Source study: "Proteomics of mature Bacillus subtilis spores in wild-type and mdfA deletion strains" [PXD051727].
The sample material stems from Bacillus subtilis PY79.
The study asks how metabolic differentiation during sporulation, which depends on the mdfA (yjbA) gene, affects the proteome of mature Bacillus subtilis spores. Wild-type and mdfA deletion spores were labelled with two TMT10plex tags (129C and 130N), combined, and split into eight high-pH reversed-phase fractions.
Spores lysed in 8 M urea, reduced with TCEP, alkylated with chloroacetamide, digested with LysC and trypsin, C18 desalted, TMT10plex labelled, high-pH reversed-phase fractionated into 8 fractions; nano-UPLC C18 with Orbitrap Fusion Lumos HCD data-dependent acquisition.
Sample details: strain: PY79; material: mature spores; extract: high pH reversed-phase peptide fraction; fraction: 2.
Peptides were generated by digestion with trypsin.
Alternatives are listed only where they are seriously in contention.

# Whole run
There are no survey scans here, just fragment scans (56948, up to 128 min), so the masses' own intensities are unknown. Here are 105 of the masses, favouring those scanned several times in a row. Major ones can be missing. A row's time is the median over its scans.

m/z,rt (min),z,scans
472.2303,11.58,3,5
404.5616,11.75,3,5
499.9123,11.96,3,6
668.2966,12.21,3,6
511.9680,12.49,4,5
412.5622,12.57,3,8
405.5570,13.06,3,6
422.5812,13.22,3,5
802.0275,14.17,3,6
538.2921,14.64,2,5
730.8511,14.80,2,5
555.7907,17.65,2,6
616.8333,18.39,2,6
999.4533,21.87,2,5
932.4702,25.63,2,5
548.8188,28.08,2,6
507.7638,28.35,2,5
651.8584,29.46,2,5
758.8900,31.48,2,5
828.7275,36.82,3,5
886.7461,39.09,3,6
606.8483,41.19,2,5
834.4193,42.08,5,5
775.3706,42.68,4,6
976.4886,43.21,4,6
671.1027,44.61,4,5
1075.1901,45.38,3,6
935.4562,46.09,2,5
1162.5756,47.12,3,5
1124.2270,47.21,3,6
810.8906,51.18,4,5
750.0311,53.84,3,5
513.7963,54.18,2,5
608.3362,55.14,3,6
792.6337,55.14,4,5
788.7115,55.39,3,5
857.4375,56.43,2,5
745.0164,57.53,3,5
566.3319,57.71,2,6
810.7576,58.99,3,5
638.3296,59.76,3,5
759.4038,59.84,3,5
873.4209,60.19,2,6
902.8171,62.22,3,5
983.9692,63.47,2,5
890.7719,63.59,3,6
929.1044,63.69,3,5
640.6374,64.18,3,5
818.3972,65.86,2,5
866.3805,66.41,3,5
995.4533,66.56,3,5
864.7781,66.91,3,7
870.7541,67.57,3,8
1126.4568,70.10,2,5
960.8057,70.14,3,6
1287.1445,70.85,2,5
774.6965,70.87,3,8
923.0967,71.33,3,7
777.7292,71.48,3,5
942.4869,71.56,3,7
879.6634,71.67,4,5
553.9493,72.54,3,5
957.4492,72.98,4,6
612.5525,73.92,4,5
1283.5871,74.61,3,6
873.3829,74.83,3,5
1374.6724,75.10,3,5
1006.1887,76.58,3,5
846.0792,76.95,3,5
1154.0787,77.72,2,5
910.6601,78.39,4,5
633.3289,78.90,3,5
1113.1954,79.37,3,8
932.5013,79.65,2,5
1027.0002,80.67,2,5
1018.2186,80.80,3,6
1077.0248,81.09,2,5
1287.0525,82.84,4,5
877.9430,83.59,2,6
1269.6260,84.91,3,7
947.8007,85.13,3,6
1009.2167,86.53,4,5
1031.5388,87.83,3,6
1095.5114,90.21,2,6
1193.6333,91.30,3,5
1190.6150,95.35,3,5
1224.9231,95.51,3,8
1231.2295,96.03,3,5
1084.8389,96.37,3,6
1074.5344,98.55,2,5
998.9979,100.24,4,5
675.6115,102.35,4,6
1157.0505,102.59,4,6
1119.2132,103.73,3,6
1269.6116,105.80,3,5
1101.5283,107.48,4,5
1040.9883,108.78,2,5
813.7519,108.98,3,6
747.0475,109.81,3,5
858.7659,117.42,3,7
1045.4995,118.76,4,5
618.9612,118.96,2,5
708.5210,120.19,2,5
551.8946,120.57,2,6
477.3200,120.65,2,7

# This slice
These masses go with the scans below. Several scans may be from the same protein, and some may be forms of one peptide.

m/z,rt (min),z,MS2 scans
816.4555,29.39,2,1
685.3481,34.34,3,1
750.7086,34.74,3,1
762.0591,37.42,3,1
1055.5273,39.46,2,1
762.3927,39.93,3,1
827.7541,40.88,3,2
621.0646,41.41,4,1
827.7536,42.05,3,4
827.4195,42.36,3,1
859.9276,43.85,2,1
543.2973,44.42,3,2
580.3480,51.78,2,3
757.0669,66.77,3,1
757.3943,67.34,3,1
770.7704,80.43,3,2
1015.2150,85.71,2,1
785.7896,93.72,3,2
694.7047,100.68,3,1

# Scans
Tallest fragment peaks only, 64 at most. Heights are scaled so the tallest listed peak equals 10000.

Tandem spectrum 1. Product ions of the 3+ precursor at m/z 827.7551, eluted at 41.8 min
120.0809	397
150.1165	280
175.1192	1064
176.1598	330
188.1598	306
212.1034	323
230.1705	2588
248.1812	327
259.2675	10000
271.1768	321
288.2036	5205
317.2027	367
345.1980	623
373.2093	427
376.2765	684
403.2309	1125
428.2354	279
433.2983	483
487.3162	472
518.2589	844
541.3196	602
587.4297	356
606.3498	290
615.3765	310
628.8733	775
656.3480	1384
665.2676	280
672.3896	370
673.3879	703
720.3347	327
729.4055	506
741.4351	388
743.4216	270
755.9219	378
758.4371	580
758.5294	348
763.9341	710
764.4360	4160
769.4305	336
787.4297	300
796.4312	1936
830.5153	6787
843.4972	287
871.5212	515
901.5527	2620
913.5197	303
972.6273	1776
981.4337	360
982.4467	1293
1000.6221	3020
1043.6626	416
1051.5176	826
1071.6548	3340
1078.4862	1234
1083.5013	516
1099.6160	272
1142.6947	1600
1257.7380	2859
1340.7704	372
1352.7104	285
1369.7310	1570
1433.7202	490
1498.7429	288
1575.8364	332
Top hit: (+229.16)-K(+229.16)QDAVAANM(+15.99)PGGFSN(+0.98)N(+0.98)DIR - strong
Interpreted peaks:
120.0809	397 imm(F)
150.1165	280 none
175.1192	1064 y1+
176.1598	330 none
188.1598	306 none
212.1034	323 int. PGG
230.1705	2588 tag ion
248.1812	327 none
259.2675	10000 none
271.1768	321 y2-NH3+
288.2036	5205 y2+
317.2027	367 none
345.1980	623 none
373.2093	427 none
376.2765	684 none
403.2309	1125 y3+
428.2354	279 none
433.2983	483 none
487.3162	472 none
518.2589	844 y4+
541.3196	602 none
587.4297	356 b1+
606.3498	290 none
615.3765	310 none
628.8733	775 b8++
656.3480	1384 none
665.2676	280 none
672.3896	370 none
673.3879	703 none
720.3347	327 none
729.4055	506 none
741.4351	388 none
743.4216	270 none
755.9219	378 none
758.4371	580 none
758.5294	348 none
763.9341	710 none
764.4360	4160 none
769.4305	336 none
787.4297	300 none
796.4312	1936 none
830.5153	6787 b3+
843.4972	287 none
871.5212	515 none
901.5527	2620 b4+
913.5197	303 none
972.6273	1776 a5+
981.4337	360 y9+
982.4467	1293 none
1000.6221	3020 b5+
1043.6626	416 a6+
1051.5176	826 none
1071.6548	3340 b6+
1078.4862	1234 y10+
1083.5013	516 none
1099.6160	272 none
1142.6947	1600 b7+
1257.7380	2859 none
1340.7704	372 none
1352.7104	285 none
1369.7310	1570 none
1433.7202	490 none
1498.7429	288 none
1575.8364	332 none

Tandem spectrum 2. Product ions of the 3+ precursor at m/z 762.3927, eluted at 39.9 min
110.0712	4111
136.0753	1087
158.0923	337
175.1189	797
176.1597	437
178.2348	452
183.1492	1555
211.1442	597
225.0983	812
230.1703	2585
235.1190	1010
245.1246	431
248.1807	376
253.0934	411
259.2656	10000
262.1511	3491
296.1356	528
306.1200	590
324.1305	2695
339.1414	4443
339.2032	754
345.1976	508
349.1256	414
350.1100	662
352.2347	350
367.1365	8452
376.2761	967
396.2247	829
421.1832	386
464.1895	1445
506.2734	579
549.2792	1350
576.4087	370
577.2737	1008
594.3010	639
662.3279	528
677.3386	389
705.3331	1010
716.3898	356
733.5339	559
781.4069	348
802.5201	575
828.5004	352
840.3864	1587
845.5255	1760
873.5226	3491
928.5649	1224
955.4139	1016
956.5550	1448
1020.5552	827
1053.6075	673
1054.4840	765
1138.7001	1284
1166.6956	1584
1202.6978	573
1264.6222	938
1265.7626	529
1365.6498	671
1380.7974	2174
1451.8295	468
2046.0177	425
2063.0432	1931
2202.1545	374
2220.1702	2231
Top hit: (+229.16)-DK(+229.16)GNM(+15.99)PLVNAQ(+0.98)TYDSR isolated at M+1 - moderate
Interpreted peaks:
110.0712	4111 none
136.0753	1087 imm(Y)
158.0923	337 y1-NH3+
175.1189	797 y1+
176.1597	437 none
178.2348	452 none
183.1492	1555 none
211.1442	597 none
225.0983	812 none
230.1703	2585 tag ion
235.1190	1010 none
245.1246	431 y2-NH3+
248.1807	376 none
253.0934	411 none
259.2656	10000 none
262.1511	3491 y2+
296.1356	528 none
306.1200	590 none
324.1305	2695 none
339.1414	4443 none
339.2032	754 none
345.1976	508 b1+
349.1256	414 none
350.1100	662 none
352.2347	350 none
367.1365	8452 none
376.2761	967 none
396.2247	829 none
421.1832	386 none
464.1895	1445 none
506.2734	579 none
549.2792	1350 none
576.4087	370 none
577.2737	1008 none
594.3010	639 none
662.3279	528 none
677.3386	389 none
705.3331	1010 none
716.3898	356 none
733.5339	559 none
781.4069	348 none
802.5201	575 none
828.5004	352 none
840.3864	1587 none
845.5255	1760 a4+
873.5226	3491 b4+
928.5649	1224 none
955.4139	1016 y8+
956.5550	1448 b5-CH4SO+
1020.5552	827 b5+
1053.6075	673 b6-CH4SO+
1054.4840	765 y9+
1138.7001	1284 none
1166.6956	1584 b7-CH4SO+
1202.6978	573 none
1264.6222	938 y11+
1265.7626	529 b8-CH4SO+
1365.6498	671 none
1380.7974	2174 none
1451.8295	468 none
2046.0177	425 none
2063.0432	1931 none
2202.1545	374 none
2220.1702	2231 none

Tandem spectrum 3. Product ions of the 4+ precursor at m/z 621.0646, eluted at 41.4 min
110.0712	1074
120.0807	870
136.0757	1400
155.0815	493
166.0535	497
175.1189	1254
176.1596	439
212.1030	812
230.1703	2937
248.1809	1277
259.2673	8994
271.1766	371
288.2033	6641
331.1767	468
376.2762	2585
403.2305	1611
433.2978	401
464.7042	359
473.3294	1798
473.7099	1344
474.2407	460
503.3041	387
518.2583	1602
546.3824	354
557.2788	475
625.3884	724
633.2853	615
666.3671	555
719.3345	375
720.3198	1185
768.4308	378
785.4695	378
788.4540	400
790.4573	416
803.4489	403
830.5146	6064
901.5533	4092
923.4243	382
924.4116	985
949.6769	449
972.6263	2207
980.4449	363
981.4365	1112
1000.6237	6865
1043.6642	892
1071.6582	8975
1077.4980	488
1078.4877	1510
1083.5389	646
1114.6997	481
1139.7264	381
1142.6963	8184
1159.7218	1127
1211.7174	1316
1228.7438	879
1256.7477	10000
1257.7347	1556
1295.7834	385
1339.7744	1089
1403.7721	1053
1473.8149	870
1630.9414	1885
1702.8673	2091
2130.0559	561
Same neutral mass as scan 1, in a different charge state and at about the same time. Shared peaks include scan 1's b6+, b7+, y1+, y2+, y3+, y4+, y9+ and y10+.
Top hit: (+229.16)-K(+229.16)QDAVAANM(+15.99)PGGFSN(+0.98)N(+0.98)DIR - very strong
Interpreted peaks:
110.0712	1074 none
120.0807	870 imm(F)
136.0757	1400 none
155.0815	493 int. PG
166.0535	497 none
175.1189	1254 y1+
176.1596	439 none
212.1030	812 int. PGG
230.1703	2937 tag ion
248.1809	1277 none
259.2673	8994 none
271.1766	371 y2-NH3+
288.2033	6641 y2+
331.1767	468 none
376.2762	2585 none
403.2305	1611 y3+
433.2978	401 none
464.7042	359 none
473.3294	1798 none
473.7099	1344 none
474.2407	460 none
503.3041	387 none
518.2583	1602 y4+
546.3824	354 none
557.2788	475 none
625.3884	724 none
633.2853	615 y5+
666.3671	555 none
719.3345	375 none
720.3198	1185 y6+
768.4308	378 none
785.4695	378 none
788.4540	400 none
790.4573	416 none
803.4489	403 none
830.5146	6064 b3+
901.5533	4092 b4+
923.4243	382 none
924.4116	985 y8+
949.6769	449 none
972.6263	2207 a5+
980.4449	363 none
981.4365	1112 y9+
1000.6237	6865 b5+
1043.6642	892 a6+
1071.6582	8975 b6+
1077.4980	488 none
1078.4877	1510 y10+
1083.5389	646 none
1114.6997	481 a7+
1139.7264	381 none
1142.6963	8184 b7+
1159.7218	1127 none
1211.7174	1316 none
1228.7438	879 a8+
1256.7477	10000 b8+
1257.7347	1556 none
1295.7834	385 none
1339.7744	1089 b9-CH4SO+
1403.7721	1053 b9+
1473.8149	870 none
1630.9414	1885 none
1702.8673	2091 none
2130.0559	561 b17-CH4SO+

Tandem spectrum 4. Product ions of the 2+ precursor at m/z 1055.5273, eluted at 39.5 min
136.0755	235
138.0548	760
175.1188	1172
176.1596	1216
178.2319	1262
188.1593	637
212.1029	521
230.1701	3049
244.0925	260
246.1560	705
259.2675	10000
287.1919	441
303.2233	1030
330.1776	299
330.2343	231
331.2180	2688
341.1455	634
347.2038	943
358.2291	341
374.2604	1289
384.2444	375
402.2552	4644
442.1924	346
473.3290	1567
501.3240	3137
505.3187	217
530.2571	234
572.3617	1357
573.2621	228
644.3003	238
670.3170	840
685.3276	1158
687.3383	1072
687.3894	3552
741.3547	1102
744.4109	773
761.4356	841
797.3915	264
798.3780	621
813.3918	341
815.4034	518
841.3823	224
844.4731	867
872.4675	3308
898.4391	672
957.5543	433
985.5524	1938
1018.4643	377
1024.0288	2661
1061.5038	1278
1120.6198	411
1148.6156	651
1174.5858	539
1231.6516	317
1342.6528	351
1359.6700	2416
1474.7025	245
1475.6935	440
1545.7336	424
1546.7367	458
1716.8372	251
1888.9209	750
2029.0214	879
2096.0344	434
Top hit: (+229.16)-TAVADGQIYM(+15.99)QPNETAR - very strong
Interpreted peaks:
136.0755	235 imm(Y)
138.0548	760 none
175.1188	1172 y1+
176.1596	1216 none
178.2319	1262 none
188.1593	637 none
212.1029	521 int. PN
230.1701	3049 tag ion
244.0925	260 int. NE
246.1560	705 y2+
259.2675	10000 none
287.1919	441 none
303.2233	1030 a1+
330.1776	299 y3-NH3+
330.2343	231 none
331.2180	2688 b1+
341.1455	634 int. PNE
347.2038	943 y3+
358.2291	341 none
374.2604	1289 a2+
384.2444	375 b2-H2O+
402.2552	4644 b2+
442.1924	346 int. PNET
473.3290	1567 a3+
501.3240	3137 b3+
505.3187	217 none
530.2571	234 none
572.3617	1357 b4+
573.2621	228 y5-NH3+
644.3003	238 none
670.3170	840 y6-NH3+
685.3276	1158 none
687.3383	1072 y6+
687.3894	3552 b5+
741.3547	1102 none
744.4109	773 b6+
761.4356	841 none
797.3915	264 y7-H2O+
798.3780	621 y7-NH3+
813.3918	341 none
815.4034	518 y7+
841.3823	224 none
844.4731	867 a7+
872.4675	3308 b7+
898.4391	672 y8-CH4SO+
957.5543	433 a8+
985.5524	1938 b8+
1018.4643	377 none
1024.0288	2661 none
1061.5038	1278 y9-CH4SO+
1120.6198	411 a9+
1148.6156	651 b9+
1174.5858	539 y10-CH4SO+
1231.6516	317 b10-CH4SO+
1342.6528	351 none
1359.6700	2416 y12-CH4SO+
1474.7025	245 y13-CH4SO+
1475.6935	440 none
1545.7336	424 y14-CH4SO+
1546.7367	458 y14-CH4SO+ isotope
1716.8372	251 none
1888.9209	750 none
2029.0214	879 none
2096.0344	434 none

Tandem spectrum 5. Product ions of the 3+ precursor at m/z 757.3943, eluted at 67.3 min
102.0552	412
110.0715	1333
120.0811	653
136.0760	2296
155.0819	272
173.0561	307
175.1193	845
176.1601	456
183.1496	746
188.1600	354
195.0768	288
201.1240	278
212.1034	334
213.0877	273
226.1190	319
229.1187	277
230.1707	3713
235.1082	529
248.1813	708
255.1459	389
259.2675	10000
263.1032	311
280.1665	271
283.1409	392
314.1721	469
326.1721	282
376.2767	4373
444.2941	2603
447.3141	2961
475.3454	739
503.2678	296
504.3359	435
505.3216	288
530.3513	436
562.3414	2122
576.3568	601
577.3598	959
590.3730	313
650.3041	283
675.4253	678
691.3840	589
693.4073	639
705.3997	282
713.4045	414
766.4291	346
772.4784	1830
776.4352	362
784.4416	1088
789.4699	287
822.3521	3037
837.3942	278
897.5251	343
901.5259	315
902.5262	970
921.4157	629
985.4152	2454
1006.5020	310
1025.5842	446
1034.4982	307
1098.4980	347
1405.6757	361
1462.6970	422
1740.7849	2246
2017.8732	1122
Top hit: (+229.16)-DTGM(+15.99)GDYIETGIPLN(+0.98)AK(+229.16) - very strong
Interpreted peaks:
102.0552	412 imm(E)
110.0715	1333 none
120.0811	653 none
136.0760	2296 imm(Y)
155.0819	272 none
173.0561	307 none
175.1193	845 none
176.1601	456 none
183.1496	746 none
188.1600	354 none
195.0768	288 none
201.1240	278 none
212.1034	334 none
213.0877	273 none
226.1190	319 none
229.1187	277 none
230.1707	3713 tag ion
235.1082	529 none
248.1813	708 none
255.1459	389 none
259.2675	10000 none
263.1032	311 none
280.1665	271 none
283.1409	392 none
314.1721	469 none
326.1721	282 int. PLN(+0.98)
376.2767	4373 y1+
444.2941	2603 none
447.3141	2961 y2+
475.3454	739 none
503.2678	296 b3+
504.3359	435 none
505.3216	288 none
530.3513	436 none
562.3414	2122 y3+
576.3568	601 none
577.3598	959 none
590.3730	313 none
650.3041	283 b4+
675.4253	678 y4+
691.3840	589 none
693.4073	639 none
705.3997	282 none
713.4045	414 none
766.4291	346 none
772.4784	1830 y5+
776.4352	362 none
784.4416	1088 none
789.4699	287 none
822.3521	3037 b6+
837.3942	278 none
897.5251	343 none
901.5259	315 none
902.5262	970 none
921.4157	629 b7-CH4SO+
985.4152	2454 b7+
1006.5020	310 none
1025.5842	446 none
1034.4982	307 b8-CH4SO+
1098.4980	347 b8+
1405.6757	361 none
1462.6970	422 none
1740.7849	2246 none
2017.8732	1122 none

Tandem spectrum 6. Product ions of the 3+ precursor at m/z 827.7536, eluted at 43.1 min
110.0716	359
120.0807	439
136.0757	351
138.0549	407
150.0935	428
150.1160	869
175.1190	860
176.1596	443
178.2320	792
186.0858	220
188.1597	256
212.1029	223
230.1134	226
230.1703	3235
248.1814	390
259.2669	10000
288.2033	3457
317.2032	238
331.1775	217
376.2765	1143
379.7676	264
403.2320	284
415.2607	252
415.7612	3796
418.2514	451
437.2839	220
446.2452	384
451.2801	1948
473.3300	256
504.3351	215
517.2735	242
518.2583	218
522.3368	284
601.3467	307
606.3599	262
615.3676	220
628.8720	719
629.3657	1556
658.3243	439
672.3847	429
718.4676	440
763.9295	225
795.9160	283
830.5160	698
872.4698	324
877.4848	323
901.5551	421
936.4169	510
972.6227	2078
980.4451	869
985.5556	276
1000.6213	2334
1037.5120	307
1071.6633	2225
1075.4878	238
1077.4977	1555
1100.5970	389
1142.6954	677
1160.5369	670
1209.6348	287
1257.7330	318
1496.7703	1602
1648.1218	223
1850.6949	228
The same precursor as scan 1. A modification may sit on another residue here, which would move the fragments between the two sites. The peaks in common include that scan's b4+, b5+, b6+, b7+, y1+, y2+, y3+ and y4+.
Top hit: (+229.16)-K(+229.16)QDAVAAN(+0.98)M(+15.99)PGGFSNN(+0.98)DIR - weak / (+229.16)-K(+229.16)QDAVAAN(+0.98)M(+15.99)PGGFSN(+0.98)NDIR - weak
Interpreted peaks for the leading candidate:
110.0716	359 none
120.0807	439 imm(F)
136.0757	351 none
138.0549	407 none
150.0935	428 none
150.1160	869 none
175.1190	860 y1+
176.1596	443 none
178.2320	792 none
186.0858	220 none
188.1597	256 none
212.1029	223 int. PGG
230.1134	226 none
230.1703	3235 tag ion
248.1814	390 none
259.2669	10000 none
288.2033	3457 y2+
317.2032	238 none
331.1775	217 none
376.2765	1143 none
379.7676	264 none
403.2320	284 y3+
415.2607	252 none
415.7612	3796 b3++
418.2514	451 none
437.2839	220 none
446.2452	384 none
451.2801	1948 b4++
473.3300	256 none
504.3351	215 none
517.2735	242 none
518.2583	218 y4+
522.3368	284 none
601.3467	307 none
606.3599	262 none
615.3676	220 none
628.8720	719 none
629.3657	1556 b8++
658.3243	439 none
672.3847	429 none
718.4676	440 none
763.9295	225 none
795.9160	283 none
830.5160	698 b3+
872.4698	324 none
877.4848	323 none
901.5551	421 b4+
936.4169	510 none
972.6227	2078 a5+
980.4451	869 y9+
985.5556	276 none
1000.6213	2334 b5+
1037.5120	307 none
1071.6633	2225 b6+
1075.4878	238 none
1077.4977	1555 y10+
1100.5970	389 none
1142.6954	677 b7+
1160.5369	670 y11-CH4SO+
1209.6348	287 none
1257.7330	318 b8+
1496.7703	1602 none
1648.1218	223 none
1850.6949	228 none

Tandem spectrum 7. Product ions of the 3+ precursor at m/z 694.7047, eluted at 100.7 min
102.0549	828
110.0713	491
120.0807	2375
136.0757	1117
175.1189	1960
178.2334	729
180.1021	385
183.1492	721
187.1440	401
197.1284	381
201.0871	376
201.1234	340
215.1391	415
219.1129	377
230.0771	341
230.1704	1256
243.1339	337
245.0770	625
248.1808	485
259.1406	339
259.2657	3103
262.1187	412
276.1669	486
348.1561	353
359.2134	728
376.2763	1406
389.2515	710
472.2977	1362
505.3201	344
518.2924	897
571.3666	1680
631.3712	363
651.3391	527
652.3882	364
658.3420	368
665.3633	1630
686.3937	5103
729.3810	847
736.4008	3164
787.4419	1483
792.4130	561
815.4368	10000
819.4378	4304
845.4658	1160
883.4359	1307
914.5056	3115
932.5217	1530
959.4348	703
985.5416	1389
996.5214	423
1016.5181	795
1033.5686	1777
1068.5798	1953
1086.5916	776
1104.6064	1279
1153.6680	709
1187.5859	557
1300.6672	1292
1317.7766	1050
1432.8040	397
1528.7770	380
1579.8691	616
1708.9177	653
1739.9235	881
Top hit: (+229.16)-ELVDEVATLM(+15.99)AFEITR - very strong
Interpreted peaks:
102.0549	828 imm(E)
110.0713	491 none
120.0807	2375 imm(F)
136.0757	1117 none
175.1189	1960 y1+
178.2334	729 none
180.1021	385 none
183.1492	721 none
187.1440	401 int. TL-CO
197.1284	381 int. TL-H2O
201.0871	376 none
201.1234	340 none
215.1391	415 int. TL
219.1129	377 int. AF
230.0771	341 none
230.1704	1256 tag ion
243.1339	337 int. EI
245.0770	625 int. DE
248.1808	485 none
259.1406	339 y2-NH3+
259.2657	3103 none
262.1187	412 none
276.1669	486 y2+
348.1561	353 int. AFE
359.2134	728 b1+
376.2763	1406 none
389.2515	710 y3+
472.2977	1362 b2+
505.3201	344 none
518.2924	897 y4+
571.3666	1680 b3+
631.3712	363 none
651.3391	527 none
652.3882	364 none
658.3420	368 none
665.3633	1630 y5+
686.3937	5103 b4+
729.3810	847 none
736.4008	3164 y6+
787.4419	1483 a5+
792.4130	561 none
815.4368	10000 b5+
819.4378	4304 y7-CH4SO+
845.4658	1160 none
883.4359	1307 y7+
914.5056	3115 b6+
932.5217	1530 y8-CH4SO+
959.4348	703 none
985.5416	1389 b7+
996.5214	423 y8+
1016.5181	795 none
1033.5686	1777 y9-CH4SO+
1068.5798	1953 b8-H2O+
1086.5916	776 b8+
1104.6064	1279 y10-CH4SO+
1153.6680	709 none
1187.5859	557 none
1300.6672	1292 none
1317.7766	1050 none
1432.8040	397 none
1528.7770	380 none
1579.8691	616 none
1708.9177	653 none
1739.9235	881 none

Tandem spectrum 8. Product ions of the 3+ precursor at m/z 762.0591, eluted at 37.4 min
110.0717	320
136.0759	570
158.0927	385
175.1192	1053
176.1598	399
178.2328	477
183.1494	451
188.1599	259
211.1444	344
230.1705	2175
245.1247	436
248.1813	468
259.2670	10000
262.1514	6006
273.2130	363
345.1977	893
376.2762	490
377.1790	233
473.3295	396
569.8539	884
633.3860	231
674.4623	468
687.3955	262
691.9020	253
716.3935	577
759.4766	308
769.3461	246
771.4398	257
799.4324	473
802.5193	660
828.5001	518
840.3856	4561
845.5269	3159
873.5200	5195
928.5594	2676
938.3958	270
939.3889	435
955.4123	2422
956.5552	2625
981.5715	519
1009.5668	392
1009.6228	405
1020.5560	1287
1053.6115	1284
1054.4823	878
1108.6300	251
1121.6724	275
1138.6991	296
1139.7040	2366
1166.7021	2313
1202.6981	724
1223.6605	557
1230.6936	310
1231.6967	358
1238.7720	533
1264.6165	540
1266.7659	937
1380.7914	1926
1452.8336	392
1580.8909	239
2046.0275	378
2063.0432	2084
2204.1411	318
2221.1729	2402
Top hit: (+229.16)-DK(+229.16)GNM(+15.99)PLVN(+0.98)AQTYDSR - very strong
Interpreted peaks:
110.0717	320 none
136.0759	570 imm(Y)
158.0927	385 y1-NH3+
175.1192	1053 y1+
176.1598	399 none
178.2328	477 none
183.1494	451 none
188.1599	259 none
211.1444	344 none
230.1705	2175 tag ion
245.1247	436 y2-NH3+
248.1813	468 none
259.2670	10000 none
262.1514	6006 y2+
273.2130	363 none
345.1977	893 b1+
376.2762	490 none
377.1790	233 y3+
473.3295	396 none
569.8539	884 none
633.3860	231 none
674.4623	468 a2+
687.3955	262 none
691.9020	253 none
716.3935	577 none
759.4766	308 b3+
769.3461	246 y6+
771.4398	257 none
799.4324	473 none
802.5193	660 none
828.5001	518 none
840.3856	4561 y7+
845.5269	3159 a4+
873.5200	5195 b4+
928.5594	2676 none
938.3958	270 none
939.3889	435 none
955.4123	2422 y8+
956.5552	2625 b5-CH4SO+
981.5715	519 none
1009.5668	392 none
1009.6228	405 none
1020.5560	1287 b5+
1053.6115	1284 b6-CH4SO+
1054.4823	878 y9+
1108.6300	251 none
1121.6724	275 none
1138.6991	296 none
1139.7040	2366 none
1166.7021	2313 b7-CH4SO+
1202.6981	724 a7+
1223.6605	557 none
1230.6936	310 b7+
1231.6967	358 b7+ isotope
1238.7720	533 none
1264.6165	540 y11+
1266.7659	937 none
1380.7914	1926 b9-CH4SO+
1452.8336	392 none
1580.8909	239 none
2046.0275	378 none
2063.0432	2084 none
2204.1411	318 none
2221.1729	2402 none

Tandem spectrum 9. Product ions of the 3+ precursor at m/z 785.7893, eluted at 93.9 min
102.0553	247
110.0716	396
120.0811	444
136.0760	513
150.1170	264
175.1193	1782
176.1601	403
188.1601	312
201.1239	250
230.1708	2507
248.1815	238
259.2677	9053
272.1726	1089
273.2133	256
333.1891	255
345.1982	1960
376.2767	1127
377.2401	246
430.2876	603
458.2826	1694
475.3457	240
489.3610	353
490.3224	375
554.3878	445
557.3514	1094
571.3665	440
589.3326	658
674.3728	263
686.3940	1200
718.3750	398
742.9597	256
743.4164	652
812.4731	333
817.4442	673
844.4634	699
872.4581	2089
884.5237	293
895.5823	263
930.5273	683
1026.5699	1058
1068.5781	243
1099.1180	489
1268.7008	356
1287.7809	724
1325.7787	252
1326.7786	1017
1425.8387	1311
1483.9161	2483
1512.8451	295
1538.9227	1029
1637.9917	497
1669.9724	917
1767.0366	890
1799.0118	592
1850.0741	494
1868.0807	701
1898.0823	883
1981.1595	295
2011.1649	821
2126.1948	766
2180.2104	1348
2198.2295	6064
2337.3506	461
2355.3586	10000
Top hit: (+229.16)-DIVEGEPVK(+229.16)LVETLAER - very strong
Interpreted peaks:
102.0553	247 imm(E)
110.0716	396 none
120.0811	444 none
136.0760	513 none
150.1170	264 none
175.1193	1782 y1+
176.1601	403 none
188.1601	312 none
201.1239	250 none
230.1708	2507 tag ion
248.1815	238 none
259.2677	9053 none
272.1726	1089 none
273.2133	256 none
333.1891	255 none
345.1982	1960 b1+
376.2767	1127 none
377.2401	246 none
430.2876	603 a2+
458.2826	1694 b2+
475.3457	240 none
489.3610	353 none
490.3224	375 none
554.3878	445 int. PVK(+229.16)
557.3514	1094 b3+
571.3665	440 none
589.3326	658 y5+
674.3728	263 none
686.3940	1200 b4+
718.3750	398 y6+
742.9597	256 none
743.4164	652 b5+
812.4731	333 none
817.4442	673 y7+
844.4634	699 a6+
872.4581	2089 b6+
884.5237	293 none
895.5823	263 int. PVK(+229.16)LVE
930.5273	683 y8+
1026.5699	1058 none
1068.5781	243 b8+
1099.1180	489 none
1268.7008	356 none
1287.7809	724 y9+
1325.7787	252 none
1326.7786	1017 none
1425.8387	1311 b9+
1483.9161	2483 y11+
1512.8451	295 none
1538.9227	1029 b10+
1637.9917	497 b11+
1669.9724	917 y13+
1767.0366	890 b12+
1799.0118	592 y14+
1850.0741	494 b13-H2O+
1868.0807	701 b13+
1898.0823	883 y15+
1981.1595	295 b14+
2011.1649	821 y16+
2126.1948	766 none
2180.2104	1348 none
2198.2295	6064 none
2337.3506	461 none
2355.3586	10000 prec+

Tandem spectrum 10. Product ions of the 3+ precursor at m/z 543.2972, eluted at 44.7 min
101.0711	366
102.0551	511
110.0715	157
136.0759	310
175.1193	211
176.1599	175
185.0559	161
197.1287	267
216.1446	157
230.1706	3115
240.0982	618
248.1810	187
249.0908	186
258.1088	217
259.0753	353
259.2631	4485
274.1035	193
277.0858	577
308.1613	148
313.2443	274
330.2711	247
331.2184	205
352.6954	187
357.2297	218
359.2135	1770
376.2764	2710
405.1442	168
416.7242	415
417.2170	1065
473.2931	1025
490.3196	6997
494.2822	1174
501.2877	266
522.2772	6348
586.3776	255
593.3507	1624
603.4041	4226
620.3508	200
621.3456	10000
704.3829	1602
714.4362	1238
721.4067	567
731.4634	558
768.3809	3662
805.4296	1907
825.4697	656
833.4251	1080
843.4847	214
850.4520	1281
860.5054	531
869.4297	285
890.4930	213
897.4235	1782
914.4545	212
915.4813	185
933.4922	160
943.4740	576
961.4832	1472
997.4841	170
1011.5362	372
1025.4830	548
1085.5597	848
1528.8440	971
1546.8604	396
Top hit: (+229.16)-EYVM(+15.99)EQLNK(+229.16) - very strong
Interpreted peaks:
101.0711	366 imm(Q)
102.0551	511 imm(E)
110.0715	157 none
136.0759	310 imm(Y)
175.1193	211 none
176.1599	175 none
185.0559	161 none
197.1287	267 none
216.1446	157 none
230.1706	3115 tag ion
240.0982	618 int. EQ-H2O
248.1810	187 none
249.0908	186 int. M(+15.99)E-CO
258.1088	217 int. EQ
259.0753	353 int. M(+15.99)E-H2O
259.2631	4485 none
274.1035	193 none
277.0858	577 int. M(+15.99)E
308.1613	148 none
313.2443	274 none
330.2711	247 none
331.2184	205 a1+
352.6954	187 none
357.2297	218 none
359.2135	1770 b1+
376.2764	2710 y1+
405.1442	168 int. M(+15.99)EQ
416.7242	415 none
417.2170	1065 none
473.2931	1025 y2-NH3+
490.3196	6997 y2+
494.2822	1174 a2+
501.2877	266 none
522.2772	6348 b2+
586.3776	255 y3-NH3+
593.3507	1624 a3+
603.4041	4226 y3+
620.3508	200 none
621.3456	10000 b3+
704.3829	1602 b4-CH4SO+
714.4362	1238 y4-NH3+
721.4067	567 none
731.4634	558 y4+
768.3809	3662 b4+
805.4296	1907 none
825.4697	656 none
833.4251	1080 b5-CH4SO+
843.4847	214 y5-NH3+
850.4520	1281 none
860.5054	531 y5+
869.4297	285 a5+
890.4930	213 none
897.4235	1782 b5+
914.4545	212 none
915.4813	185 none
933.4922	160 none
943.4740	576 none
961.4832	1472 b6-CH4SO+
997.4841	170 a6+
1011.5362	372 none
1025.4830	548 b6+
1085.5597	848 none
1528.8440	971 none
1546.8604	396 none

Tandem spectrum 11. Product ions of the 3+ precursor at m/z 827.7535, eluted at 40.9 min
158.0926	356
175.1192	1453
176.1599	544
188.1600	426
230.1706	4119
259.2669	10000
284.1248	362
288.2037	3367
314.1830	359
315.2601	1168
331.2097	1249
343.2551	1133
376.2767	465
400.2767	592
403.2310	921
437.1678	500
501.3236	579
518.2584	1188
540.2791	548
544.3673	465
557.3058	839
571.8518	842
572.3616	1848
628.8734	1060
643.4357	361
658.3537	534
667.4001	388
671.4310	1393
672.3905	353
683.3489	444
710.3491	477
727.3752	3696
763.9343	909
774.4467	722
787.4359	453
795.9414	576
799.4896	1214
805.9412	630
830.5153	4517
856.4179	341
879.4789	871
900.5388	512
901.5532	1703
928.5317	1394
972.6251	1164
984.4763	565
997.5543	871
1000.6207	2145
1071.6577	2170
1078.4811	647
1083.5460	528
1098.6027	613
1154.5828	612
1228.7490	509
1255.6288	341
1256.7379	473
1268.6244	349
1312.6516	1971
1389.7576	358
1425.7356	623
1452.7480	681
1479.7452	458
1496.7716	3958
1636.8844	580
The same precursor as scan 1. The peaks in common include that scan's b5+, b6+, b8++, y1+, y2+, y3+, y4+ and y10+.
Top hit: (+229.16)-K(+229.16)QDAVAANM(+15.99)PGGFSN(+0.98)N(+0.98)DIR - strong
Interpreted peaks:
158.0926	356 y1-NH3+
175.1192	1453 y1+
176.1599	544 none
188.1600	426 none
230.1706	4119 tag ion
259.2669	10000 none
284.1248	362 none
288.2037	3367 y2+
314.1830	359 none
315.2601	1168 none
331.2097	1249 none
343.2551	1133 none
376.2767	465 none
400.2767	592 none
403.2310	921 y3+
437.1678	500 none
501.3236	579 none
518.2584	1188 y4+
540.2791	548 none
544.3673	465 none
557.3058	839 none
571.8518	842 b7++
572.3616	1848 none
628.8734	1060 b8++
643.4357	361 none
658.3537	534 none
667.4001	388 none
671.4310	1393 none
672.3905	353 none
683.3489	444 none
710.3491	477 none
727.3752	3696 none
763.9343	909 none
774.4467	722 none
787.4359	453 none
795.9414	576 none
799.4896	1214 none
805.9412	630 none
830.5153	4517 b3+
856.4179	341 none
879.4789	871 none
900.5388	512 none
901.5532	1703 b4+
928.5317	1394 none
972.6251	1164 a5+
984.4763	565 none
997.5543	871 none
1000.6207	2145 b5+
1071.6577	2170 b6+
1078.4811	647 y10+
1083.5460	528 none
1098.6027	613 none
1154.5828	612 none
1228.7490	509 a8+
1255.6288	341 none
1256.7379	473 b8+
1268.6244	349 none
1312.6516	1971 none
1389.7576	358 none
1425.7356	623 none
1452.7480	681 none
1479.7452	458 none
1496.7716	3958 none
1636.8844	580 none

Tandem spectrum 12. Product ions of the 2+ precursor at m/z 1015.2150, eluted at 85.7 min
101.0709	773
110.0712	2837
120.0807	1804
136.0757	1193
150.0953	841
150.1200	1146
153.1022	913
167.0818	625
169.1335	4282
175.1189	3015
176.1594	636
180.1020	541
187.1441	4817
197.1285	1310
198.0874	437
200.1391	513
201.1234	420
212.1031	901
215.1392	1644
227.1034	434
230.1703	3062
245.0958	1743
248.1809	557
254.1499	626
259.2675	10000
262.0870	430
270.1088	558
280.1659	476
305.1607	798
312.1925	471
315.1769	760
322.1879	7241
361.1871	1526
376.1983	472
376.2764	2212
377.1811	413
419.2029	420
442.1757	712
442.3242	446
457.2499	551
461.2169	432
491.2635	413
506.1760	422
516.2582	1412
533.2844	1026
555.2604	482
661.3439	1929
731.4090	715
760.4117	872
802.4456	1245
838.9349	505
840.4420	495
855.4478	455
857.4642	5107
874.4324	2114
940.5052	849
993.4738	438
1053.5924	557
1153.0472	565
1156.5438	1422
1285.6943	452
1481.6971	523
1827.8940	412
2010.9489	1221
Top hit: unidentified

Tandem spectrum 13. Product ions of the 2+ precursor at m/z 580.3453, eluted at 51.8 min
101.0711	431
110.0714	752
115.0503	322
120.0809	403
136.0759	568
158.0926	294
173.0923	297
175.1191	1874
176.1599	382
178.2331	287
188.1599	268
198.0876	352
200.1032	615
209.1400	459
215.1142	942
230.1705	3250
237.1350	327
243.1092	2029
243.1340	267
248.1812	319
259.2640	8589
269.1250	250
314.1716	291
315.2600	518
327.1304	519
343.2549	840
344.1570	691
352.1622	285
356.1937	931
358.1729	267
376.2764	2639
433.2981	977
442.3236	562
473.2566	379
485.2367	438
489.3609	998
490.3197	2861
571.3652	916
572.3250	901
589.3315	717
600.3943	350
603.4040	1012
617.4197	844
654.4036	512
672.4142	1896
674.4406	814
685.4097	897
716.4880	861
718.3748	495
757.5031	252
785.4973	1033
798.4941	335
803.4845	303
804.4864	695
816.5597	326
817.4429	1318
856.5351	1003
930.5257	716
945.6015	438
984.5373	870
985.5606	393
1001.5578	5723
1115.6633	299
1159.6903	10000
Against scan 9, this peptide measures about 1195.67 Da lighter. The peaks in common include that scan's y1+, y5+, y6+ and y7+. Moved by the same mass: that scan's b10+ to 343.2549 (b1+ here), b11+ to 442.3236 (b2+ here), b12+ to 571.3652 (b3+ here), b13+ to 672.4142 (b4+ here), b14+ to 785.4973 (b5+ here).
Top hit: (+229.16)-LVETLAER - very strong
Interpreted peaks:
101.0711	431 none
110.0714	752 none
115.0503	322 none
120.0809	403 none
136.0759	568 none
158.0926	294 y1-NH3+
173.0923	297 none
175.1191	1874 y1+
176.1599	382 none
178.2331	287 none
188.1599	268 none
198.0876	352 none
200.1032	615 none
209.1400	459 none
215.1142	942 none
230.1705	3250 tag ion
237.1350	327 none
243.1092	2029 none
243.1340	267 none
248.1812	319 none
259.2640	8589 none
269.1250	250 none
314.1716	291 none
315.2600	518 a1+
327.1304	519 none
343.2549	840 b1+
344.1570	691 none
352.1622	285 none
356.1937	931 none
358.1729	267 y3-NH3+
376.2764	2639 none
433.2981	977 none
442.3236	562 b2+
473.2566	379 none
485.2367	438 none
489.3609	998 none
490.3197	2861 none
571.3652	916 b3+
572.3250	901 none
589.3315	717 y5+
600.3943	350 none
603.4040	1012 none
617.4197	844 none
654.4036	512 b4-H2O+
672.4142	1896 b4+
674.4406	814 none
685.4097	897 none
716.4880	861 none
718.3748	495 y6+
757.5031	252 a5+
785.4973	1033 b5+
798.4941	335 none
803.4845	303 none
804.4864	695 none
816.5597	326 none
817.4429	1318 y7+
856.5351	1003 b6+
930.5257	716 none
945.6015	438 none
984.5373	870 none
985.5606	393 none
1001.5578	5723 none
1115.6633	299 none
1159.6903	10000 prec+

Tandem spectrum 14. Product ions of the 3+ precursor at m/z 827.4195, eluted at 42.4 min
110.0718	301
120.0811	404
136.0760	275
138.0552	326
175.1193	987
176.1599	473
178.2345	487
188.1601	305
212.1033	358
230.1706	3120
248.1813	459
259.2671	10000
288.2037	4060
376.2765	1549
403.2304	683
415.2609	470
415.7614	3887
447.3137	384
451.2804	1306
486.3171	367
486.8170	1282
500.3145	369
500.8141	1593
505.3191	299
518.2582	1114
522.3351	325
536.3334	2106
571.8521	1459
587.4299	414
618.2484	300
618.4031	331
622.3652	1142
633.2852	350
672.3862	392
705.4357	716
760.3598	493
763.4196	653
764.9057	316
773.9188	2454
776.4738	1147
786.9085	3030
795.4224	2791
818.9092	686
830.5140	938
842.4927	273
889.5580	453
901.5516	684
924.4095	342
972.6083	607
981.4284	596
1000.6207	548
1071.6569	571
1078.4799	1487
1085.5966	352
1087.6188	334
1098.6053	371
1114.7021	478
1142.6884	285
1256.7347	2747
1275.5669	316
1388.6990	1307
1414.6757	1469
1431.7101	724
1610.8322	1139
Against scan 3, this peptide measures about 0.99 Da lighter. Recurring here: that scan's b5+, b6+, b7+, b8+, y1+, y2+, y3+ and y4+.
Top hit: (+229.16)-K(+229.16)QDAVAANM(+15.99)PGGFSNN(+0.98)DIR - strong
Interpreted peaks:
110.0718	301 none
120.0811	404 imm(F)
136.0760	275 none
138.0552	326 none
175.1193	987 y1+
176.1599	473 none
178.2345	487 none
188.1601	305 none
212.1033	358 int. PGG
230.1706	3120 tag ion
248.1813	459 none
259.2671	10000 none
288.2037	4060 y2+
376.2765	1549 none
403.2304	683 y3+
415.2609	470 none
415.7614	3887 b3++
447.3137	384 none
451.2804	1306 b4++
486.3171	367 none
486.8170	1282 none
500.3145	369 none
500.8141	1593 b5++
505.3191	299 none
518.2582	1114 y4+
522.3351	325 none
536.3334	2106 b6++
571.8521	1459 b7++
587.4299	414 b1+
618.2484	300 none
618.4031	331 none
622.3652	1142 none
633.2852	350 none
672.3862	392 none
705.4357	716 none
760.3598	493 none
763.4196	653 none
764.9057	316 none
773.9188	2454 none
776.4738	1147 none
786.9085	3030 none
795.4224	2791 none
818.9092	686 none
830.5140	938 b3+
842.4927	273 none
889.5580	453 none
901.5516	684 b4+
924.4095	342 none
972.6083	607 none
981.4284	596 none
1000.6207	548 b5+
1071.6569	571 b6+
1078.4799	1487 none
1085.5966	352 none
1087.6188	334 none
1098.6053	371 none
1114.7021	478 a7+
1142.6884	285 b7+
1256.7347	2747 b8+
1275.5669	316 none
1388.6990	1307 none
1414.6757	1469 none
1431.7101	724 none
1610.8322	1139 none

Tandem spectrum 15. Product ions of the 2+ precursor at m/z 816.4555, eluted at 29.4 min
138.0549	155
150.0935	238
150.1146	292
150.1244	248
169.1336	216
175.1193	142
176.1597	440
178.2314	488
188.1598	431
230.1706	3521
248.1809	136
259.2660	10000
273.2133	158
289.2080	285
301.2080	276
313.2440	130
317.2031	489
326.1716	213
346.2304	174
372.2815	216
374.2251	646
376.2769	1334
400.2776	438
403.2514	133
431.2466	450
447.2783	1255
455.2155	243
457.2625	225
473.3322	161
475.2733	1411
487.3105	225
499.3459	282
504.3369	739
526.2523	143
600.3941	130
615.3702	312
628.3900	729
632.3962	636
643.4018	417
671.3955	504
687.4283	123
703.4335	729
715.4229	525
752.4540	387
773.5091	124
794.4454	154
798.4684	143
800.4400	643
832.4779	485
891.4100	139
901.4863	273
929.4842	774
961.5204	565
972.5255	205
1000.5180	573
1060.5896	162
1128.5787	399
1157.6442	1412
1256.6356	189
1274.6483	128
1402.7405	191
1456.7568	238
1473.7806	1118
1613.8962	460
Top hit: (+229.16)-SGTPVEEAQQK(+229.16) - very strong
Interpreted peaks:
138.0549	155 none
150.0935	238 none
150.1146	292 none
150.1244	248 none
169.1336	216 none
175.1193	142 none
176.1597	440 none
178.2314	488 none
188.1598	431 none
230.1706	3521 tag ion
248.1809	136 none
259.2660	10000 none
273.2133	158 none
289.2080	285 a1+
301.2080	276 none
313.2440	130 none
317.2031	489 b1+
326.1716	213 int. PVE
346.2304	174 a2+
372.2815	216 none
374.2251	646 b2+
376.2769	1334 y1+
400.2776	438 none
403.2514	133 none
431.2466	450 none
447.2783	1255 a3+
455.2155	243 int. PVEE
457.2625	225 b3-H2O+
473.3322	161 none
475.2733	1411 b3+
487.3105	225 y2-NH3+
499.3459	282 none
504.3369	739 y2+
526.2523	143 int. PVEEA
600.3941	130 none
615.3702	312 y3-NH3+
628.3900	729 none
632.3962	636 y3+
643.4018	417 a5+
671.3955	504 b5+
687.4283	123 none
703.4335	729 y4+
715.4229	525 none
752.4540	387 none
773.5091	124 none
794.4454	154 none
798.4684	143 none
800.4400	643 b6+
832.4779	485 y5+
891.4100	139 none
901.4863	273 a7+
929.4842	774 b7+
961.5204	565 y6+
972.5255	205 a8+
1000.5180	573 b8+
1060.5896	162 y7+
1128.5787	399 b9+
1157.6442	1412 y8+
1256.6356	189 b10+
1274.6483	128 none
1402.7405	191 none
1456.7568	238 none
1473.7806	1118 none
1613.8962	460 none

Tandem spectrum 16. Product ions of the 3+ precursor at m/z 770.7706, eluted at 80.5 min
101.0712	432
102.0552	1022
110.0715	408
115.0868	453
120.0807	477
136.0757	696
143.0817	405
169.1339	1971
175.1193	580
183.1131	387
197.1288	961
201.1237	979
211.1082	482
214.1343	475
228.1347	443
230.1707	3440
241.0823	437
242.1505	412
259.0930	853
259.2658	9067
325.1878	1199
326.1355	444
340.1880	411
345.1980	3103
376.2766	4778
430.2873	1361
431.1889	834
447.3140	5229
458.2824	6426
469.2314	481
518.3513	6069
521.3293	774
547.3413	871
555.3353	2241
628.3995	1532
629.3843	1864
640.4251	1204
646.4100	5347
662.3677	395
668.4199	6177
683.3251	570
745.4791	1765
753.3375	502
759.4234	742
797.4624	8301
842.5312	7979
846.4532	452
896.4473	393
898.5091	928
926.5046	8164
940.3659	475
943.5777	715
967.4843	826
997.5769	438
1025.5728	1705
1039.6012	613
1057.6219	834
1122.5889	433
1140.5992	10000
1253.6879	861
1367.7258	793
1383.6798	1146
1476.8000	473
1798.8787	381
Top hit: (+229.16)-DLPLEEVDINTPVQAAK(+229.16) - very strong
Interpreted peaks:
101.0712	432 imm(Q)
102.0552	1022 imm(E)
110.0715	408 none
115.0868	453 int. AA-CO
120.0807	477 none
136.0757	696 none
143.0817	405 int. AA
169.1339	1971 int. PV-CO
175.1193	580 none
183.1131	387 none
197.1288	961 int. PV
201.1237	979 none
211.1082	482 none
214.1343	475 none
228.1347	443 int. IN
230.1707	3440 tag ion
241.0823	437 int. EE-H2O
242.1505	412 none
259.0930	853 int. EE
259.2658	9067 none
325.1878	1199 int. PVQ
326.1355	444 none
340.1880	411 int. PLE
345.1980	3103 b1+
376.2766	4778 y1+
430.2873	1361 a2+
431.1889	834 none
447.3140	5229 y2+
458.2824	6426 b2+
469.2314	481 int. PLEE
518.3513	6069 y3+
521.3293	774 none
547.3413	871 none
555.3353	2241 b3+
628.3995	1532 y4-H2O+
629.3843	1864 y4-NH3+
640.4251	1204 a4+
646.4100	5347 y4+
662.3677	395 none
668.4199	6177 b4+
683.3251	570 int. PLEEVD
745.4791	1765 y5+
753.3375	502 none
759.4234	742 none
797.4624	8301 b5+
842.5312	7979 y6+
846.4532	452 none
896.4473	393 none
898.5091	928 a6+
926.5046	8164 b6+
940.3659	475 none
943.5777	715 y7+
967.4843	826 none
997.5769	438 a7+
1025.5728	1705 b7+
1039.6012	613 none
1057.6219	834 y8+
1122.5889	433 b8-H2O+
1140.5992	10000 b8+
1253.6879	861 b9+
1367.7258	793 b10+
1383.6798	1146 none
1476.8000	473 none
1798.8787	381 none

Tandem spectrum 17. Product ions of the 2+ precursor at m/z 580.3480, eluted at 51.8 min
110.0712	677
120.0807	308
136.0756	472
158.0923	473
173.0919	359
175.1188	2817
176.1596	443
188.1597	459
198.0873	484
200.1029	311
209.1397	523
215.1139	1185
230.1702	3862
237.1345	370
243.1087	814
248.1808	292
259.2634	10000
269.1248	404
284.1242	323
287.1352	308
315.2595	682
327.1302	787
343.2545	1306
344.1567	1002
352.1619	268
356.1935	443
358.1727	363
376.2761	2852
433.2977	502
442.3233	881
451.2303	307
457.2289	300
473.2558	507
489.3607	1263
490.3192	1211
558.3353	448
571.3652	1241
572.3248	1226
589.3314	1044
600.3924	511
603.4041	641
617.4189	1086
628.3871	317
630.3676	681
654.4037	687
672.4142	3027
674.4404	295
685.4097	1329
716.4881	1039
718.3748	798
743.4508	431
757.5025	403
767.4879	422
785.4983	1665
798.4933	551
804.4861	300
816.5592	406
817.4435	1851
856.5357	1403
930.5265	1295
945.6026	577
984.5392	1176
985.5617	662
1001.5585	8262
Same precursor as scan 13 and at about the same time. Shared peaks include scan 13's b3+, b4+, b5+, b6+, y1+, y5+, y6+ and y7+.
Top hit: (+229.16)-LVETLAER - very strong
Interpreted peaks:
110.0712	677 none
120.0807	308 none
136.0756	472 none
158.0923	473 y1-NH3+
173.0919	359 none
175.1188	2817 y1+
176.1596	443 none
188.1597	459 none
198.0873	484 none
200.1029	311 none
209.1397	523 none
215.1139	1185 none
230.1702	3862 tag ion
237.1345	370 none
243.1087	814 none
248.1808	292 none
259.2634	10000 none
269.1248	404 none
284.1242	323 none
287.1352	308 y2-NH3+
315.2595	682 a1+
327.1302	787 none
343.2545	1306 b1+
344.1567	1002 none
352.1619	268 none
356.1935	443 none
358.1727	363 y3-NH3+
376.2761	2852 none
433.2977	502 none
442.3233	881 b2+
451.2303	307 none
457.2289	300 none
473.2558	507 none
489.3607	1263 none
490.3192	1211 none
558.3353	448 none
571.3652	1241 b3+
572.3248	1226 none
589.3314	1044 y5+
600.3924	511 none
603.4041	641 none
617.4189	1086 none
628.3871	317 none
630.3676	681 none
654.4037	687 b4-H2O+
672.4142	3027 b4+
674.4404	295 none
685.4097	1329 none
716.4881	1039 none
718.3748	798 y6+
743.4508	431 none
757.5025	403 a5+
767.4879	422 b5-H2O+
785.4983	1665 b5+
798.4933	551 none
804.4861	300 none
816.5592	406 none
817.4435	1851 y7+
856.5357	1403 b6+
930.5265	1295 none
945.6026	577 none
984.5392	1176 none
985.5617	662 none
1001.5585	8262 none

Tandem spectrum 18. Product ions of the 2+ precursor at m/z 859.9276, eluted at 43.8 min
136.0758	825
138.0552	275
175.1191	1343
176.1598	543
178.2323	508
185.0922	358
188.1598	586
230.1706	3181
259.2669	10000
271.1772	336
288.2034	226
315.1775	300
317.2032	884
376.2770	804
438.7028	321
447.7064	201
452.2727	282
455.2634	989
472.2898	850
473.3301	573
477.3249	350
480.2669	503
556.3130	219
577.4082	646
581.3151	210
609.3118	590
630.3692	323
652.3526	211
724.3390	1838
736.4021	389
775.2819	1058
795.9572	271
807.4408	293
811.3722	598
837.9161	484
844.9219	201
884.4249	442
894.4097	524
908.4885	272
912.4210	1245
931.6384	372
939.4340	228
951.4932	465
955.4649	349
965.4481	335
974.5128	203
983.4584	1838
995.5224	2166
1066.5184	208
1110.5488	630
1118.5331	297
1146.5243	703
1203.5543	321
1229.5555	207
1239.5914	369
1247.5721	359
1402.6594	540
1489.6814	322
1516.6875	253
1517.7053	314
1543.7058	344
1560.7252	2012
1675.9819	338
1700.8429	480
Top hit: (+229.16)-SYEDSTAYTPSIR - very strong
Interpreted peaks:
136.0758	825 imm(Y)
138.0552	275 none
175.1191	1343 y1+
176.1598	543 none
178.2323	508 none
185.0922	358 int. PS
188.1598	586 none
230.1706	3181 tag ion
259.2669	10000 none
271.1772	336 y2-NH3+
288.2034	226 y2+
315.1775	300 none
317.2032	884 b1+
376.2770	804 none
438.7028	321 none
447.7064	201 none
452.2727	282 a2+
455.2634	989 y4-NH3+
472.2898	850 y4+
473.3301	573 none
477.3249	350 none
480.2669	503 b2+
556.3130	219 y5-NH3+
577.4082	646 none
581.3151	210 a3+
609.3118	590 b3+
630.3692	323 none
652.3526	211 none
724.3390	1838 b4+
736.4021	389 y6+
775.2819	1058 none
795.9572	271 none
807.4408	293 y7+
811.3722	598 b5+
837.9161	484 none
844.9219	201 none
884.4249	442 a6+
894.4097	524 b6-H2O+
908.4885	272 y8+
912.4210	1245 b6+
931.6384	372 none
939.4340	228 none
951.4932	465 none
955.4649	349 a7+
965.4481	335 b7-H2O+
974.5128	203 none
983.4584	1838 b7+
995.5224	2166 y9+
1066.5184	208 none
1110.5488	630 y10+
1118.5331	297 a8+
1146.5243	703 b8+
1203.5543	321 none
1229.5555	207 b9-H2O+
1239.5914	369 y11+
1247.5721	359 b9+
1402.6594	540 y12+
1489.6814	322 none
1516.6875	253 none
1517.7053	314 none
1543.7058	344 none
1560.7252	2012 none
1675.9819	338 none
1700.8429	480 none

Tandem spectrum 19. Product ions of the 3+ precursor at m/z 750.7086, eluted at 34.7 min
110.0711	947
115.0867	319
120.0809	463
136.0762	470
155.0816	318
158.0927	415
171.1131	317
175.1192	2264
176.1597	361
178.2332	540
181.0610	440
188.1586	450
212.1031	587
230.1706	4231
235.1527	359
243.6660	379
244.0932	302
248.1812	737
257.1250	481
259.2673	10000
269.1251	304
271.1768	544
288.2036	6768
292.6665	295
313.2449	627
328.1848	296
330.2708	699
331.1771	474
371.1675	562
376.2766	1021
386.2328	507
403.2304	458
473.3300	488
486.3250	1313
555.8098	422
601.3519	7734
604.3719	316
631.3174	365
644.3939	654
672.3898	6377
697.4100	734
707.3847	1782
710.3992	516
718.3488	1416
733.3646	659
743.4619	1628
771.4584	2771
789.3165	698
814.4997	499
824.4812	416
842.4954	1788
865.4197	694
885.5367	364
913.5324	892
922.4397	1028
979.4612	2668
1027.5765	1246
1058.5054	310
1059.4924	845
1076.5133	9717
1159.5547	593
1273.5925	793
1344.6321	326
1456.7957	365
Relative to scan 14, this peptide measures about 230.13 Da lighter. The peaks in common include scan 14's y1+, y2+ and y3+.
Top hit: K(+229.16)QDAVAANM(+15.99)PGGFSNNDIR - strong
Interpreted peaks:
110.0711	947 none
115.0867	319 none
120.0809	463 imm(F)
136.0762	470 none
155.0816	318 int. PG
158.0927	415 y1-NH3+
171.1131	317 int. AV
175.1192	2264 y1+
176.1597	361 none
178.2332	540 none
181.0610	440 none
188.1586	450 none
212.1031	587 int. PGG
230.1706	4231 tag ion
235.1527	359 b2-NH3++
243.6660	379 b2++
244.0932	302 int. QD
248.1812	737 none
257.1250	481 int. AAN
259.2673	10000 none
269.1251	304 none
271.1768	544 y2-NH3+
288.2036	6768 y2+
292.6665	295 b3-NH3++
313.2449	627 none
328.1848	296 b4-NH3++
330.2708	699 a1+
331.1771	474 none
371.1675	562 none
376.2766	1021 none
386.2328	507 b5++
403.2304	458 y3+
473.3300	488 none
486.3250	1313 b2+
555.8098	422 none
601.3519	7734 b3+
604.3719	316 none
631.3174	365 y5+
644.3939	654 a4+
672.3898	6377 b4+
697.4100	734 none
707.3847	1782 none
710.3992	516 none
718.3488	1416 y6+
733.3646	659 none
743.4619	1628 a5+
771.4584	2771 b5+
789.3165	698 none
814.4997	499 a6+
824.4812	416 b6-H2O+
842.4954	1788 b6+
865.4197	694 y7+
885.5367	364 a7+
913.5324	892 b7+
922.4397	1028 y8+
979.4612	2668 y9+
1027.5765	1246 b8+
1058.5054	310 y10-H2O+
1059.4924	845 y10-NH3+
1076.5133	9717 y10+
1159.5547	593 y11-CH4SO+
1273.5925	793 y12-CH4SO+
1344.6321	326 y13-CH4SO+
1456.7957	365 none

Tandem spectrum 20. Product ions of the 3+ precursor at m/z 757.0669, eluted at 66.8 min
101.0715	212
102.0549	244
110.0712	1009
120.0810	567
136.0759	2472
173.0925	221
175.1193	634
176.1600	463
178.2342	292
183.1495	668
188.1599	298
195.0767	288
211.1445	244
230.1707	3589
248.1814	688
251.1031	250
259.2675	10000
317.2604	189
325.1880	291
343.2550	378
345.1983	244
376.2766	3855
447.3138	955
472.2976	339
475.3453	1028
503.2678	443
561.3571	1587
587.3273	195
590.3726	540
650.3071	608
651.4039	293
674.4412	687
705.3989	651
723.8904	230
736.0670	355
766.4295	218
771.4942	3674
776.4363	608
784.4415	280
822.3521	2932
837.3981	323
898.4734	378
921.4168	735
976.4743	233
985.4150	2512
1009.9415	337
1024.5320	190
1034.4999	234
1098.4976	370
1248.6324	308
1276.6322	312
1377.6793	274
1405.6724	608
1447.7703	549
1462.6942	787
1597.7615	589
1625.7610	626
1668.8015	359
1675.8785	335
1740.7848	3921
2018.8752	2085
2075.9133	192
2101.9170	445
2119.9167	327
Compared with scan 5, the neutral mass is about 0.98 Da lighter. The peaks in common include scan 5's b3+, b4+, b6+, b7+, b8+, y1+ and y2+. Moved by the same mass: that scan's y3+ to 561.3571, y4+ to 674.4412, y5+ to 771.4942.
Top hit: (+229.16)-DTGM(+15.99)GDYIETGIPLNAK(+229.16) - very strong
Interpreted peaks:
101.0715	212 none
102.0549	244 imm(E)
110.0712	1009 none
120.0810	567 none
136.0759	2472 imm(Y)
173.0925	221 none
175.1193	634 none
176.1600	463 none
178.2342	292 none
183.1495	668 none
188.1599	298 none
195.0767	288 none
211.1445	244 none
230.1707	3589 tag ion
248.1814	688 none
251.1031	250 none
259.2675	10000 none
317.2604	189 none
325.1880	291 int. PLN
343.2550	378 none
345.1983	244 b1+
376.2766	3855 y1+
447.3138	955 y2+
472.2976	339 none
475.3453	1028 none
503.2678	443 b3+
561.3571	1587 y3+
587.3273	195 none
590.3726	540 none
650.3071	608 b4+
651.4039	293 none
674.4412	687 y4+
705.3989	651 none
723.8904	230 none
736.0670	355 none
766.4295	218 none
771.4942	3674 y5+
776.4363	608 none
784.4415	280 none
822.3521	2932 b6+
837.3981	323 none
898.4734	378 none
921.4168	735 b7-CH4SO+
976.4743	233 none
985.4150	2512 b7+
1009.9415	337 none
1024.5320	190 none
1034.4999	234 b8-CH4SO+
1098.4976	370 b8+
1248.6324	308 none
1276.6322	312 none
1377.6793	274 none
1405.6724	608 none
1447.7703	549 none
1462.6942	787 none
1597.7615	589 none
1625.7610	626 none
1668.8015	359 none
1675.8785	335 none
1740.7848	3921 none
2018.8752	2085 none
2075.9133	192 none
2101.9170	445 none
2119.9167	327 none

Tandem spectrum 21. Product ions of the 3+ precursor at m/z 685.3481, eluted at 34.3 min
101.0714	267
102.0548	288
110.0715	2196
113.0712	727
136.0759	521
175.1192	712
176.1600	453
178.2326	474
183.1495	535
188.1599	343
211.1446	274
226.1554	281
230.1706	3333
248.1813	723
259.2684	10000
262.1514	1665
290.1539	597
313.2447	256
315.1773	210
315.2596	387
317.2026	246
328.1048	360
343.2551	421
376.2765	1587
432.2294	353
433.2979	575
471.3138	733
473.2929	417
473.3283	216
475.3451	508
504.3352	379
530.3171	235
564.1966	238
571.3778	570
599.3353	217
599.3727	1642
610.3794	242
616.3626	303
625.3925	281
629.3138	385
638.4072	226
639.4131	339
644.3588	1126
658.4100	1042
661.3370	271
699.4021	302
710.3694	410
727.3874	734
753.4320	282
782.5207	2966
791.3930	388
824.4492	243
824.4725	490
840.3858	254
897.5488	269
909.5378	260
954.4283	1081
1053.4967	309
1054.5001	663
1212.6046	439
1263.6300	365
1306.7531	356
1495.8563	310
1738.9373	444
Relative to scan 8, the neutral mass is about 230.13 Da lighter. Shared peaks include that scan's y1+, y2+ and y7+.
Top hit: DK(+229.16)GNM(+15.99)PLVNAQTYDSR - strong
Interpreted peaks:
101.0714	267 imm(Q)
102.0548	288 none
110.0715	2196 none
113.0712	727 none
136.0759	521 imm(Y)
175.1192	712 y1+
176.1600	453 none
178.2326	474 none
183.1495	535 none
188.1599	343 none
211.1446	274 none
226.1554	281 none
230.1706	3333 tag ion
248.1813	723 none
259.2684	10000 none
262.1514	1665 y2+
290.1539	597 none
313.2447	256 none
315.1773	210 none
315.2596	387 none
317.2026	246 none
328.1048	360 none
343.2551	421 none
376.2765	1587 none
432.2294	353 none
433.2979	575 none
471.3138	733 none
473.2929	417 b2+
473.3283	216 none
475.3451	508 none
504.3352	379 none
530.3171	235 b3+
564.1966	238 none
571.3778	570 none
599.3353	217 none
599.3727	1642 none
610.3794	242 none
616.3626	303 a4+
625.3925	281 none
629.3138	385 none
638.4072	226 none
639.4131	339 none
644.3588	1126 b4+
658.4100	1042 none
661.3370	271 none
699.4021	302 none
710.3694	410 none
727.3874	734 none
753.4320	282 none
782.5207	2966 none
791.3930	388 b5+
824.4492	243 b6-CH4SO+
824.4725	490 none
840.3858	254 y7+
897.5488	269 none
909.5378	260 none
954.4283	1081 y8+
1053.4967	309 y9+
1054.5001	663 none
1212.6046	439 none
1263.6300	365 y11+
1306.7531	356 none
1495.8563	310 none
1738.9373	444 none

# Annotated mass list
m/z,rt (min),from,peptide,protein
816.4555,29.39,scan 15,(+229.16)-SGTPVEEAQQK(+229.16),cdaA
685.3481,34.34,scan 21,DK(+229.16)GNM(+15.99)PLVNAQTYDSR,yhbB
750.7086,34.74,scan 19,K(+229.16)QDAVAANM(+15.99)PGGFSNNDIR,sleB
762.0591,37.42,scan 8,(+229.16)-DK(+229.16)GNM(+15.99)PLVN(+0.98)AQTYDSR,yhbB
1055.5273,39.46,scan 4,(+229.16)-TAVADGQIYM(+15.99)QPNETAR,sleB
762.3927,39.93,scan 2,(+229.16)-DK(+229.16)GNM(+15.99)PLVNAQ(+0.98)TYDSR isolated at M+1 (uncertain),"yhbB, if the peptide is right"
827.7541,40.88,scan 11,(+229.16)-K(+229.16)QDAVAANM(+15.99)PGGFSN(+0.98)N(+0.98)DIR,sleB
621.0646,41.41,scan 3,(+229.16)-K(+229.16)QDAVAANM(+15.99)PGGFSN(+0.98)N(+0.98)DIR,sleB
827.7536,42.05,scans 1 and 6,(+229.16)-K(+229.16)QDAVAANM(+15.99)PGGFSN(+0.98)N(+0.98)DIR,sleB
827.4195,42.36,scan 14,(+229.16)-K(+229.16)QDAVAANM(+15.99)PGGFSNN(+0.98)DIR,sleB
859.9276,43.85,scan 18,(+229.16)-SYEDSTAYTPSIR,yhbB
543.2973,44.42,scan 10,(+229.16)-EYVM(+15.99)EQLNK(+229.16),sleB
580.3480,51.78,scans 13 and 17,(+229.16)-LVETLAER,folB
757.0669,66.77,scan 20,(+229.16)-DTGM(+15.99)GDYIETGIPLNAK(+229.16),cdaA
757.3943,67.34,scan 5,(+229.16)-DTGM(+15.99)GDYIETGIPLN(+0.98)AK(+229.16),cdaA
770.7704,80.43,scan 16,(+229.16)-DLPLEEVDINTPVQAAK(+229.16),upp
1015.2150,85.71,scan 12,unknown,-
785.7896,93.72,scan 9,(+229.16)-DIVEGEPVK(+229.16)LVETLAER,folB
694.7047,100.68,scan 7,(+229.16)-ELVDEVATLM(+15.99)AFEITR,upp

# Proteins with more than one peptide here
- Scans 1, 3, 4, 6, 10, 11, 14 and 19: 3 peptides of Spore cortex-lytic enzyme (sleB, P50739). These scans cover residues 106-114, 176-194 and 243-259 of its 305 residues.
- Scans 5, 15 and 20: 2 peptides of Cyclic di-AMP synthase CdaA (cdaA, Q45589). These scans cover residues 101-111 and 137-153 of its 273 residues.
- Scans 7 and 16: 2 peptides of Uracil phosphoribosyltransferase (upp, P39149). These scans cover residues 31-63 of its 209 residues.
- Scans 8, 18 and 21: 2 peptides of Uncharacterized protein YhbB (yhbB, O31589). These scans cover residues 266-281 and 286-298 of its 311 residues. Scan 2 may belong here too.
- Scans 9, 13 and 17: 2 peptides of Dihydroneopterin aldolase (folB, P28823). These scans cover residues 62-78 of its 120 residues.